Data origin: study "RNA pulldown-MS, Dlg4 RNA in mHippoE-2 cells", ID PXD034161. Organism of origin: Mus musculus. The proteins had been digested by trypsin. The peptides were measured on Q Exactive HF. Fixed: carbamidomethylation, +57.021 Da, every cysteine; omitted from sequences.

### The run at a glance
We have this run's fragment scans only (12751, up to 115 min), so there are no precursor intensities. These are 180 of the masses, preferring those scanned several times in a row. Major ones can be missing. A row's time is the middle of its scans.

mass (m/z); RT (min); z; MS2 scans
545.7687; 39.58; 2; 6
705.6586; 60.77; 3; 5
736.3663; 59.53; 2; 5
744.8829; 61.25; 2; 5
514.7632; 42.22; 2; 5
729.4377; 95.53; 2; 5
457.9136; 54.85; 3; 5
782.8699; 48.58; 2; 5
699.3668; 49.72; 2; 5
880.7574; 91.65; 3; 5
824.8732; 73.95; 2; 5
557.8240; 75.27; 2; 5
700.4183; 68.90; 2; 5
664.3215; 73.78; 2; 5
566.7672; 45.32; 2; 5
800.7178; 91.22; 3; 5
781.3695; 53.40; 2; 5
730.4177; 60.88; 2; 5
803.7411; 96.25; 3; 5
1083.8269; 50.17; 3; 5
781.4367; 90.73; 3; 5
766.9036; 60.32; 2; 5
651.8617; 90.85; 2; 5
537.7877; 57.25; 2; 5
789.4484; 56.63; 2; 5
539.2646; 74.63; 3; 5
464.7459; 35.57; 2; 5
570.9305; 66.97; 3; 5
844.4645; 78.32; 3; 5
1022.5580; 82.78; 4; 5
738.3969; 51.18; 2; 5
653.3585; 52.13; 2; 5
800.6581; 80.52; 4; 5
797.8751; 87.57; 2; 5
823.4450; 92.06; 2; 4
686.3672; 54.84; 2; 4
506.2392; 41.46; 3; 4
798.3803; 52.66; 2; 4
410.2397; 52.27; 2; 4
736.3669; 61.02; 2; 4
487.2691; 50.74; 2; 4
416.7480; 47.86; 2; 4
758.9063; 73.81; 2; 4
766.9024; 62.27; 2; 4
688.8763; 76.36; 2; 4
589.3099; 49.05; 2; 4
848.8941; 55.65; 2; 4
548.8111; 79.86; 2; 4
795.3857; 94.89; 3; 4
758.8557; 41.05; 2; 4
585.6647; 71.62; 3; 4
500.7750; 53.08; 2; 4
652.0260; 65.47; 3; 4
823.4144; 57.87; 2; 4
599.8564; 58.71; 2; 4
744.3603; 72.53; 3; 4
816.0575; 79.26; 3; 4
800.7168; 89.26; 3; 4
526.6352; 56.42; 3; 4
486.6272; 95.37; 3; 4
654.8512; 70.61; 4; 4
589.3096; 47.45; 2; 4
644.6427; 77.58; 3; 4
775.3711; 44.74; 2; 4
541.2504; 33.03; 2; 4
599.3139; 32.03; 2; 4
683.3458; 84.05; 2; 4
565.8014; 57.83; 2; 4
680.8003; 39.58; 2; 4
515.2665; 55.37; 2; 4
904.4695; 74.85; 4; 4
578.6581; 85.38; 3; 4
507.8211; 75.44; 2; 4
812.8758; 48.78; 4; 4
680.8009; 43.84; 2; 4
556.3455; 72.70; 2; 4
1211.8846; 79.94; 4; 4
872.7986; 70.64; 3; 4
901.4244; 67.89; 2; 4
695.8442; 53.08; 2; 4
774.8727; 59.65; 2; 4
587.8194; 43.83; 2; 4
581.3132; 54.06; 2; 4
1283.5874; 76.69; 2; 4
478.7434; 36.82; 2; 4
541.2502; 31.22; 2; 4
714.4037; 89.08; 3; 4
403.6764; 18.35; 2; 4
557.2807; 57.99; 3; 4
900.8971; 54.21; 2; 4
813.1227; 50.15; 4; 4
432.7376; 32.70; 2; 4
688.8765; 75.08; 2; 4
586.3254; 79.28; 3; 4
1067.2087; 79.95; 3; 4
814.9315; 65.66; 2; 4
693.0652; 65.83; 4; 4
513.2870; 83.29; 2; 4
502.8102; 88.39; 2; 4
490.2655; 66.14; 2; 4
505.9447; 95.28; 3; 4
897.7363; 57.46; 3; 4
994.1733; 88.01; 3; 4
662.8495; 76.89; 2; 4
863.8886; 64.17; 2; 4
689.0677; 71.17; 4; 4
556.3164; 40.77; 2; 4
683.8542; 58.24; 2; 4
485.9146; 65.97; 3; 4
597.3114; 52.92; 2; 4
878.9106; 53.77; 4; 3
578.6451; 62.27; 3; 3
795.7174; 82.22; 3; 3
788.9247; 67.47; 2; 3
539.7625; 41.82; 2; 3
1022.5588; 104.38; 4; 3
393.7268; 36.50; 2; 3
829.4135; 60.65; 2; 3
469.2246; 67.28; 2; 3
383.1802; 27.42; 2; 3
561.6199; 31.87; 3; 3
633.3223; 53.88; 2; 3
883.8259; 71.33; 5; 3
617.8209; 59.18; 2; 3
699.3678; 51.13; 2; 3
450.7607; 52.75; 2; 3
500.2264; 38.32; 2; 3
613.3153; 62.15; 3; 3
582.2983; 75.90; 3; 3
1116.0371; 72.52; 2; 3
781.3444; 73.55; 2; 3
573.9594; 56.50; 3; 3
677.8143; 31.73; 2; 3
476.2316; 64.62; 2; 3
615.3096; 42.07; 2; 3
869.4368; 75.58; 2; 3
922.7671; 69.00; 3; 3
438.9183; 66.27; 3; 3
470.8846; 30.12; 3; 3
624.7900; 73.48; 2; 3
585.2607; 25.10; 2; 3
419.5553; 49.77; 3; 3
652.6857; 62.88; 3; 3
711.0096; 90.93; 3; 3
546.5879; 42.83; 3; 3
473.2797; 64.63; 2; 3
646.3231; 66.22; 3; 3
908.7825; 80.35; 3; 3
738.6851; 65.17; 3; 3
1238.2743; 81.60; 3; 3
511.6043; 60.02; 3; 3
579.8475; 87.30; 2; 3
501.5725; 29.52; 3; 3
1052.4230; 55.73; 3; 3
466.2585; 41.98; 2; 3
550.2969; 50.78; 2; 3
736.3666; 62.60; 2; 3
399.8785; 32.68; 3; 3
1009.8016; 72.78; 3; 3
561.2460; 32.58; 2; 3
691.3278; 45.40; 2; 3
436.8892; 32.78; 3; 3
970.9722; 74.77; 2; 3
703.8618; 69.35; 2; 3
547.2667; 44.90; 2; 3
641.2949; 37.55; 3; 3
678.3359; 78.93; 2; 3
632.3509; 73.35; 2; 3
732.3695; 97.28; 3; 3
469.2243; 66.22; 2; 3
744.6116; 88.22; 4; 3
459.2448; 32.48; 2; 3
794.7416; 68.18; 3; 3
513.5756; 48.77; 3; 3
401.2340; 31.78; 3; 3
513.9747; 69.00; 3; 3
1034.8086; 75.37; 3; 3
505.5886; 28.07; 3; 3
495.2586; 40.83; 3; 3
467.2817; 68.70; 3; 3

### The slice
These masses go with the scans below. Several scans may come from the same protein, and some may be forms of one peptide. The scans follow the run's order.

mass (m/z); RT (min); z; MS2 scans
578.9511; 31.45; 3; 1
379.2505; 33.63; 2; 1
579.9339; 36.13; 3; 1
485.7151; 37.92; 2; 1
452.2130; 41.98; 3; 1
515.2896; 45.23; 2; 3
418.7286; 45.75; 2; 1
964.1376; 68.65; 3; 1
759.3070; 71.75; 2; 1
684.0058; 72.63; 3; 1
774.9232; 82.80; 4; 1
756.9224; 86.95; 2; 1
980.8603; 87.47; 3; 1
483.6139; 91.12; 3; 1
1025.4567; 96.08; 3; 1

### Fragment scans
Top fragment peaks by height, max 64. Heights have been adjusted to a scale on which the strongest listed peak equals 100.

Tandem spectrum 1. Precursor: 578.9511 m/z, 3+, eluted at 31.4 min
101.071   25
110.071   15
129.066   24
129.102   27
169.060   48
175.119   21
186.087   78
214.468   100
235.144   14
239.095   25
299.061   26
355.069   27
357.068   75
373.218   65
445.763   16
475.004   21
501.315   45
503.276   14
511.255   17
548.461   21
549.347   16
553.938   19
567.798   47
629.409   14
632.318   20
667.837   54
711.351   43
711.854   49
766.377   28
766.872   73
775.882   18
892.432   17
Fragment annotation:
- immonium Q, 101.071
- b2-NH3, 169.060
- y1, 175.119
- b2, 186.087
- y3, 373.218
- y7++, 445.763
- y4, 501.315
- y8++, 503.276
- y9++, 567.798
- y5, 629.409
- y10++, 632.318
- y11++, 667.837
- y12++, 711.351
- y12++ M+1, 711.854
- y13-H2O++, 766.377
- y13-NH3++, 766.872
Possible identities:
* GQQSAEEDNFKKPTR (prob. 99%)
Source protein: Mortality factor 4-like protein 2 (Morf4l2, Q9R0Q4)

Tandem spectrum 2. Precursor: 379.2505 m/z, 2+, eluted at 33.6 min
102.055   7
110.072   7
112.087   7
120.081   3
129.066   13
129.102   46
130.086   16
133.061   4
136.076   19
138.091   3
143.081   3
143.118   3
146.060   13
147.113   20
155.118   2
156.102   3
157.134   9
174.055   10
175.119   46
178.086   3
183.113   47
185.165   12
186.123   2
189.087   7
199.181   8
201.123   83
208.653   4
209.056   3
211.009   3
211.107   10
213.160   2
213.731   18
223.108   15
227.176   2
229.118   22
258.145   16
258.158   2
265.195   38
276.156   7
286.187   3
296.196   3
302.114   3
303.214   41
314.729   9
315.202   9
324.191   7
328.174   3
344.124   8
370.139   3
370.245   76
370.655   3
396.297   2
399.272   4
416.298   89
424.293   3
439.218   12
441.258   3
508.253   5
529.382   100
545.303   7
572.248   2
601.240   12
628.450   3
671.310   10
Fragment annotation: -
Possible identities: not identified

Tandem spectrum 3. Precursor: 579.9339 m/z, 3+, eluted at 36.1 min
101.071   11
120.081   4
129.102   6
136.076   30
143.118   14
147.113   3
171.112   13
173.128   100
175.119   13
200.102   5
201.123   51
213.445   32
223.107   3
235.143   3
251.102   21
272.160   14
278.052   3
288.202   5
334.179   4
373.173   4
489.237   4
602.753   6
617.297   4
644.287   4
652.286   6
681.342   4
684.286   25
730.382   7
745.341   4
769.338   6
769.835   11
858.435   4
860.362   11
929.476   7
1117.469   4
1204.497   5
Fragment annotation:
- immonium Q, 101.071
- immonium Y, 136.076
- VA-CO internal, 143.118
- VA internal, 171.112
- a2, 173.128
- y1, 175.119
- b2, 201.123
- YS-CO internal, 223.107
- YS internal, 251.102
- b3, 272.160
- AVY internal, 334.179
- y6++, 373.173
- y10++, 602.753
- y5, 644.287
- y11-CH4SO++, 652.286
- y6-CH4SO, 681.342
- y11++, 684.286
- y6, 745.341
- y13++, 769.338
- y13++ M+1, 769.835
- y7, 860.362
- y9, 1117.469
- y10, 1204.497
Possible identities:
* TVAVYSEQDTGQM(ox)HR (prob. 99%)
Source protein: Pyruvate carboxylase, mitochondrial (Pc, Q05920)

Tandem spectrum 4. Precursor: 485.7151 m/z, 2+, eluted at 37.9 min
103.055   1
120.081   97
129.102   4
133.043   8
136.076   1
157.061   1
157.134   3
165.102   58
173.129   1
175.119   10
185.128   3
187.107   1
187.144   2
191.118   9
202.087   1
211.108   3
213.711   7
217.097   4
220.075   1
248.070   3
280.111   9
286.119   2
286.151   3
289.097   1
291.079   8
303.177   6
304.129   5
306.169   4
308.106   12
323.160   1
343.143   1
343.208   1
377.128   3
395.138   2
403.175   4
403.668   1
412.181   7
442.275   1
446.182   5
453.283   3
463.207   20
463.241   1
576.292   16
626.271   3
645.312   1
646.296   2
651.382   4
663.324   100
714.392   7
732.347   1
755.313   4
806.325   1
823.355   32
Fragment annotation:
- immonium F, 120.081
- immonium C(cam), 133.043
- y1, 175.119
- CS-CO internal, 220.075
- CS internal, 248.070
- a2, 280.111
- y2-NH3, 286.151
- CQ internal, 289.097
- y2, 303.177
- b2, 308.106
- y5-H2O++, 323.160
- b3-H2O, 377.128
- b3, 395.138
- y6-H2O++, 403.175
- y6-NH3++, 403.668
- y6++, 412.181
- y3-NH3, 446.182
- y3, 463.207
- y4, 576.292
- y5-H2O, 645.312
- y5-NH3, 646.296
- y5, 663.324
- y6-NH3, 806.325
- y6, 823.355
Possible identities:
* FCSLCQR (prob. 99%)
Source protein: rRNA N(6)-adenosine-methyltransferase ZCCHC4 (Zcchc4, Q8BKW4)

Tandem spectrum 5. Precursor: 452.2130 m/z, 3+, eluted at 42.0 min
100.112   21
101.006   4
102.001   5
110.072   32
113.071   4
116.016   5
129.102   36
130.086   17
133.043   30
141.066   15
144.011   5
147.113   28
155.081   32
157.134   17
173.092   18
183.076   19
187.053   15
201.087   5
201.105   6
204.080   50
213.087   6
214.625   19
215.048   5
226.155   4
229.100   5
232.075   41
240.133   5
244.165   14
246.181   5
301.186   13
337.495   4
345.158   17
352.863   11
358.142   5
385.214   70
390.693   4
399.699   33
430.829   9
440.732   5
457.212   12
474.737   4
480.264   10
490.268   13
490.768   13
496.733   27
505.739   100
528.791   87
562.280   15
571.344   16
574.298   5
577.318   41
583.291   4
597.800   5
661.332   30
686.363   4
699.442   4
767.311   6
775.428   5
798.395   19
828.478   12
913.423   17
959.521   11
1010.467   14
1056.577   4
Fragment annotation:
- immonium H, 110.072
- y1-H2O, 129.102
- y1-NH3, 130.086
- a1, 133.043
- y1, 147.113
- GP internal, 155.081
- a2, 204.080
- PD internal, 213.087
- y2-H2O, 226.155
- b2, 232.075
- y2, 244.165
- y3, 301.186
- y9+++, 337.495
- b3, 345.158
- y7-H2O++, 390.693
- y7++, 399.699
- y8++, 457.212
- y9-H2O++, 496.733
- y9++, 505.739
- y10++, 562.280
- y5, 574.298
- y11++, 597.800
- y6, 661.332
- y7, 798.395
- y8, 913.423
- y9, 1010.467
Possible identities:
* CALPDHSCLGPK (prob. 99%)
Source protein: rRNA N(6)-adenosine-methyltransferase ZCCHC4 (Zcchc4, Q8BKW4)
Likely co-fragmented peptide: EAPPMEKPEVVK (3+), giving b2 201.087, y2 246.181, y5 571.344, y6 699.442, y7 828.478, y8 959.521, y9 1056.577

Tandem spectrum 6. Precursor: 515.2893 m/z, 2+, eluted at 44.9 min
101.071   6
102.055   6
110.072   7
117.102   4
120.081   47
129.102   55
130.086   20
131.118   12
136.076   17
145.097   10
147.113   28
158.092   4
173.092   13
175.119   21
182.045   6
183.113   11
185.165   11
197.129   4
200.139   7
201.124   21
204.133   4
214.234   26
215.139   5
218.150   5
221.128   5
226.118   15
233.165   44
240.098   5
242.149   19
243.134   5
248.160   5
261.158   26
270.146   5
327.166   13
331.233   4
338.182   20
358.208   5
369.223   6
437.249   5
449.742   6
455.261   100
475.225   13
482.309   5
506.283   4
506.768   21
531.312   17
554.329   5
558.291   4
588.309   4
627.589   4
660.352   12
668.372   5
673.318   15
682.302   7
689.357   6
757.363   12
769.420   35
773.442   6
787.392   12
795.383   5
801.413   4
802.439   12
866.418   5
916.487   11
Fragment annotation:
- immonium F, 120.081
- y1-H2O, 129.102
- y1-NH3, 130.086
- y1, 147.113
- VP internal, 197.129
- a2, 233.165
- b2, 261.158
- y3, 358.208
- y4-H2O, 437.249
- y8-H2O++, 449.742
- y4, 455.261
- precursor-H2O++, 506.283
- y5, 554.329
- b5-NH3, 558.291
- y6, 668.372
- b7, 769.420
- y8, 916.487
Possible identities:
* IFTNVPPNK (prob. 99%)
Source protein: rRNA N(6)-adenosine-methyltransferase ZCCHC4 (Zcchc4, Q8BKW4)
Likely co-fragmented peptide: QELEAELAK (2+), giving y2 218.150, y3 331.233, y5 531.312, y6 660.352, y7 773.442

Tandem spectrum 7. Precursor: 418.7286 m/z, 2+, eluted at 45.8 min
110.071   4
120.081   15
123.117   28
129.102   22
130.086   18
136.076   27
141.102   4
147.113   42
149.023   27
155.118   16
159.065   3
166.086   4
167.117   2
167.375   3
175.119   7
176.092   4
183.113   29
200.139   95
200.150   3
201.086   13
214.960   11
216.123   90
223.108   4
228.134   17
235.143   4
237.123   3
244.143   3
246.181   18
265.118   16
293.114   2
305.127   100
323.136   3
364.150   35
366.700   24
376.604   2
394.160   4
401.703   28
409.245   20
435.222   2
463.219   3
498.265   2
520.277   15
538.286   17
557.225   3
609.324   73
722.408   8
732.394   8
Fragment annotation:
- y1-H2O, 129.102
- y1-NH3, 130.086
- immonium Y, 136.076
- y1, 147.113
- a2, 200.139
- b2, 228.134
- y2, 246.181
- AEY internal, 364.150
- y3, 409.245
- AEYV internal, 463.219
- y4-H2O, 520.277
- y4, 538.286
- y5, 609.324
- y6, 722.408
Possible identities:
* NLAEYVK (prob. 99%)
Source protein: Nuclear RNA export factor 1 (Nxf1, Q99JX7)

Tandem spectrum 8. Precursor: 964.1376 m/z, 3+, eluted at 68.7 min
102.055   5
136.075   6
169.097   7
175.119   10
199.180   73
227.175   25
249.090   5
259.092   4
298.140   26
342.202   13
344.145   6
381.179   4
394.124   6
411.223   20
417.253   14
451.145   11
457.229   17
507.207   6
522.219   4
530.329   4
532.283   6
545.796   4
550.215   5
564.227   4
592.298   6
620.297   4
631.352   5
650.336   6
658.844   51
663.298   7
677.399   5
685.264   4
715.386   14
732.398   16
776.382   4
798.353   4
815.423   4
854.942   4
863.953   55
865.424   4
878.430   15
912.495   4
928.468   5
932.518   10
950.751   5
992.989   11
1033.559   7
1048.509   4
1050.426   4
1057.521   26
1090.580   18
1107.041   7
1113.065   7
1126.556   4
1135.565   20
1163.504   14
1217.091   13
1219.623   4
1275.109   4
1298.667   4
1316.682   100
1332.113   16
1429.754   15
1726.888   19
Fragment annotation: -
Possible identities: unknown
Some peaks fit a peptide that may have been co-isolated: LIDDYGVEEEPAELPEGTSLTVDNKR (3+), giving y1 175.119, b2 227.175, b3 342.202, b4 457.229, y4 532.283, b5 620.297, y5 631.352, y6 732.398, b7 776.382, y8 932.518, y9 1033.559, y10 1090.580, b10 1163.504, y11 1219.623, y12 1316.682, y16 1726.888

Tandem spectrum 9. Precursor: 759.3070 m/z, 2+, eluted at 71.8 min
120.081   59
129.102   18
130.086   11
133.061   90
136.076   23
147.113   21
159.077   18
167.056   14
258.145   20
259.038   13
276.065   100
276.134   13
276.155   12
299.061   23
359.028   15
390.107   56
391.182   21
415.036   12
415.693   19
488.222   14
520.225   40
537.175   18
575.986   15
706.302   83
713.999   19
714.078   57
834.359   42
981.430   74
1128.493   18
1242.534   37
Fragment annotation:
- immonium F, 120.081
- y1-H2O, 129.102
- y1-NH3, 130.086
- y1, 147.113
- y2-H2O, 258.145
- b2, 276.065
- FQ internal, 276.134
- y2, 276.155
- b3, 390.107
- y3, 391.182
- y4, 520.225
- b4, 537.175
- y5, 706.302
- y6, 834.359
- y7, 981.430
- y8, 1128.493
- y9, 1242.534
Possible identities:
* DCNFFQWEDEK (prob. 99%)
Source protein: rRNA N(6)-adenosine-methyltransferase ZCCHC4 (Zcchc4, Q8BKW4)

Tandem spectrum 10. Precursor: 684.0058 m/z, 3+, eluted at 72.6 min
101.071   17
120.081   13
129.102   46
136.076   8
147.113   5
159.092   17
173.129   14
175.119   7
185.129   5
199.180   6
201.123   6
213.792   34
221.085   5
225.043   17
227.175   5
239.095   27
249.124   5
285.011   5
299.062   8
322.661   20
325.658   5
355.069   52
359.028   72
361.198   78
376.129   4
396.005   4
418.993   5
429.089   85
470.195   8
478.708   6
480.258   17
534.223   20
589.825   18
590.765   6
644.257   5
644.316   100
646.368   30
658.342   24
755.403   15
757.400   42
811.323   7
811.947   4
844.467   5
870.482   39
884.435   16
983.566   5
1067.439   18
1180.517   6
Fragment annotation:
- immonium Q, 101.071
- immonium F, 120.081
- immonium W, 159.092
- y1, 175.119
- LL-CO internal, 199.180
- LL internal, 227.175
- y5++, 322.661
- y2, 361.198
- CQS internal, 376.129
- b7++, 470.195
- b8++, 534.223
- b9++, 590.765
- y5, 644.316
- y6, 757.400
- b6, 811.323
- y7, 870.482
- y8, 983.566
- b8, 1067.439
- b9, 1180.517
Possible identities:
* KFCQSCQQLLLPADWR (prob. 99%)
Source protein: rRNA N(6)-adenosine-methyltransferase ZCCHC4 (Zcchc4, Q8BKW4)

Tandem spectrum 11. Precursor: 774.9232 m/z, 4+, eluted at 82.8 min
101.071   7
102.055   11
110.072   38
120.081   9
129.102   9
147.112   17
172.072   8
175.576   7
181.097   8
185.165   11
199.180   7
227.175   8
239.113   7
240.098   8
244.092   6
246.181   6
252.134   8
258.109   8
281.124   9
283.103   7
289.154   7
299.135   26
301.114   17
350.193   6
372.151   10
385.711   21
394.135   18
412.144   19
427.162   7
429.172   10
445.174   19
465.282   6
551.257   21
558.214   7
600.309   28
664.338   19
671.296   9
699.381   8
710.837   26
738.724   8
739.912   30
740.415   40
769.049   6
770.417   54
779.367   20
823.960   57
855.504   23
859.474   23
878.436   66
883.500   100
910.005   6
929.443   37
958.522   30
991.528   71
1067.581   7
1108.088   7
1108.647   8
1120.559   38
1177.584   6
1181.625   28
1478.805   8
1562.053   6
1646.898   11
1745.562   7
Fragment annotation:
- immonium E, 102.055
- immonium H, 110.072
- immonium F, 120.081
- y1-H2O, 129.102
- y1, 147.112
- LL-CO internal, 199.180
- LL internal, 227.175
- y2, 246.181
- PSN-H2O internal, 281.124
- PSN internal, 299.135
- b7++, 350.193
- b8++, 385.711
- b6, 600.309
- b7, 699.381
- y21+++, 738.724
- y13++, 739.912
- y13++ M+1, 740.415
- b8, 770.417
- y15++, 823.960
- a9, 855.504
- y16++, 859.474
- b9, 883.500
- y17++, 910.005
- y18++, 958.522
- b11, 1067.581
- y10, 1108.647
- b12, 1181.625
- y13, 1478.805
- y15, 1646.898
Possible identities:
* RASGVEVALPSNPTAPAPLCPHGPTLLFVK (prob. 90%)
Source protein: rRNA N(6)-adenosine-methyltransferase ZCCHC4 (Zcchc4, Q8BKW4)

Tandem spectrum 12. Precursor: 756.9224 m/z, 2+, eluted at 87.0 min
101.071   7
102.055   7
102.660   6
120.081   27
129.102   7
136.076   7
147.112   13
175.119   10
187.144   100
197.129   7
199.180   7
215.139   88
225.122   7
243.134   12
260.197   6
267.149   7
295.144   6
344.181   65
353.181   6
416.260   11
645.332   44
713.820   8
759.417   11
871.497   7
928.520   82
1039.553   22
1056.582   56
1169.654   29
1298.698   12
Fragment annotation:
- immonium Q, 101.071
- immonium E, 102.055
- y1, 175.119
- a2, 187.144
- b2-H2O, 197.129
- b2, 215.139
- LE-H2O internal, 225.122
- LE internal, 243.134
- b3, 344.181
- y3, 416.260
- y5, 645.332
- y7, 871.497
- y8, 928.520
- y9-NH3, 1039.553
- y9, 1056.582
- y10, 1169.654
- y11, 1298.698
Possible identities:
* TLELQGLINDLQR (prob. 99%)
Source protein: Desmoplakin (Dsp, E9Q557)

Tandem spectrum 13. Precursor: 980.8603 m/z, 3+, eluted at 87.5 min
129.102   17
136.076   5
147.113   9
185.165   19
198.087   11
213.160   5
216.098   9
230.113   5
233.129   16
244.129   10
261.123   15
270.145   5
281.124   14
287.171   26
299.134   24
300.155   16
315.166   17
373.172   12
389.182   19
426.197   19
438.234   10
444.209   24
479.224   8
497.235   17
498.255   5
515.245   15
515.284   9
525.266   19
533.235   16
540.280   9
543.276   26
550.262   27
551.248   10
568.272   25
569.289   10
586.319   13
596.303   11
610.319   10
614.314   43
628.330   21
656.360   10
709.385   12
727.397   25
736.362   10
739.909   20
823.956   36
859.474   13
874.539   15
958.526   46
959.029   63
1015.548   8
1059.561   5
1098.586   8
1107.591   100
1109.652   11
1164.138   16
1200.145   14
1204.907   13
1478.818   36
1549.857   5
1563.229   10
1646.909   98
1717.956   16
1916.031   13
Compared with scan 11, this peptide measures about 156.10 Da lighter. Recurring here: scan 11's y1, y13, y13++, y15, y15++, y16++ and y18++. Shifted by that mass: that scan's b6 to 444.209 (b5 here), b7 to 543.276 (b6 here), b8 to 614.314 (b7 here), b9 to 727.397 (b8 here).
Fragment annotation:
- y1-H2O, 129.102
- y1, 147.113
- b3-H2O, 198.087
- b3, 216.098
- SGV internal, 244.129
- PTA internal, 270.145
- PSN-H2O internal, 281.124
- a4, 287.171
- PSN internal, 299.134
- EVA internal, 300.155
- b4, 315.166
- SGVE internal, 373.172
- b5-H2O, 426.197
- PTAPA internal, 438.234
- b5, 444.209
- PSNPT internal, 497.235
- a6, 515.284
- b6-H2O, 525.266
- b6, 543.276
- PSNPTA internal, 568.272
- a7, 586.319
- b7-H2O, 596.303
- b7, 614.314
- b8-H2O, 709.385
- b8, 727.397
- y13++, 739.909
- y15++, 823.956
- y16++, 859.474
- y8, 874.539
- y18++, 958.526
- y18++ M+1, 959.029
- y19++, 1015.548
- y21-H2O++, 1098.586
- y21++, 1107.591
- y22++, 1164.138
- y13, 1478.818
- y14, 1549.857
- y15, 1646.909
- y16, 1717.956
- y18, 1916.031
Possible identities:
* ASGVEVALPSNPTAPAPLCPHGPTLLFVK (prob. 99%)
Source protein: rRNA N(6)-adenosine-methyltransferase ZCCHC4 (Zcchc4, Q8BKW4)

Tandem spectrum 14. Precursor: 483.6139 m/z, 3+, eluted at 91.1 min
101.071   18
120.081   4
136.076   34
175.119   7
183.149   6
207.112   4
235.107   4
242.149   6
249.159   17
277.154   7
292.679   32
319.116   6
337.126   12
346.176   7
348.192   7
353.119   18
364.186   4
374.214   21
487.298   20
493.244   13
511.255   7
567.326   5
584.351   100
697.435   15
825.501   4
Fragment annotation:
- immonium Q, 101.071
- immonium F, 120.081
- immonium Y, 136.076
- y1, 175.119
- SF-CO internal, 207.112
- SF internal, 235.107
- IQ internal, 242.149
- a2, 249.159
- b2, 277.154
- y5++, 292.679
- b3-H2O, 346.176
- LSF internal, 348.192
- b3, 364.186
- y3, 374.214
- y4, 487.298
- b4-H2O, 493.244
- b4, 511.255
- y5-NH3, 567.326
- y5, 584.351
- y6, 697.435
- y7, 825.501
Possible identities:
* YLSFIQLPLAQR (prob. 99%)
Source protein: rRNA N(6)-adenosine-methyltransferase ZCCHC4 (Zcchc4, Q8BKW4)

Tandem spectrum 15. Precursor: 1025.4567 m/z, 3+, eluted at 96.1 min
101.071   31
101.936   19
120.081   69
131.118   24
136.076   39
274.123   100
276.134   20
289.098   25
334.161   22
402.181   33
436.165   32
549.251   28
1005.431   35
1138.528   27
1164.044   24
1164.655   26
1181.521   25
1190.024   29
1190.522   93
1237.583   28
Fragment annotation:
- immonium Q, 101.071
- immonium F, 120.081
- immonium Y, 136.076
- b2, 274.123
- QF internal, 276.134
- CQ internal, 289.098
- b3, 402.181
- CQF internal, 436.165
- b4, 549.251
- y9, 1138.528
- y19-NH3++, 1181.521
- y19++, 1190.024
- y10, 1237.583
Possible identities:
* ICQFFPSFCMLDYQVDYDNHALYK (prob. 90%)
Source protein: rRNA N(6)-adenosine-methyltransferase ZCCHC4 (Zcchc4, Q8BKW4)

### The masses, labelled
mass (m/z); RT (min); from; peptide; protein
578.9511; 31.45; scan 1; GQQSAEEDNFKKPTR; Morf4l2
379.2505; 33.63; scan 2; unknown; -
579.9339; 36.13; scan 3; TVAVYSEQDTGQM(ox)HR; Pc
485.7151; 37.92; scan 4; FCSLCQR; Zcchc4
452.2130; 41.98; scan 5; CALPDHSCLGPK; Zcchc4
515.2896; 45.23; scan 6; IFTNVPPNK; Zcchc4
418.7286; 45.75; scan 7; NLAEYVK; Nxf1
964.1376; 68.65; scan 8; unknown; -
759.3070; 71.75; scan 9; DCNFFQWEDEK; Zcchc4
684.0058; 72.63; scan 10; KFCQSCQQLLLPADWR; Zcchc4
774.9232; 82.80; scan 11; RASGVEVALPSNPTAPAPLCPHGPTLLFVK; Zcchc4
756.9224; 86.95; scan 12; TLELQGLINDLQR; Dsp
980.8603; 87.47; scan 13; ASGVEVALPSNPTAPAPLCPHGPTLLFVK; Zcchc4
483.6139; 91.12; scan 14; YLSFIQLPLAQR; Zcchc4
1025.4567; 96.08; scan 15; ICQFFPSFCMLDYQVDYDNHALYK; Zcchc4

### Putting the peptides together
- Scans 4, 5, 6, 9, 10, 11, 13, 14 and 15: 9 peptides of rRNA N(6)-adenosine-methyltransferase ZCCHC4 (Zcchc4, Q8BKW4). These scans cover residues 20-49, 71-81, 110-137, 322-345, 358-366, 377-383 and 429-440 of its 512 residues.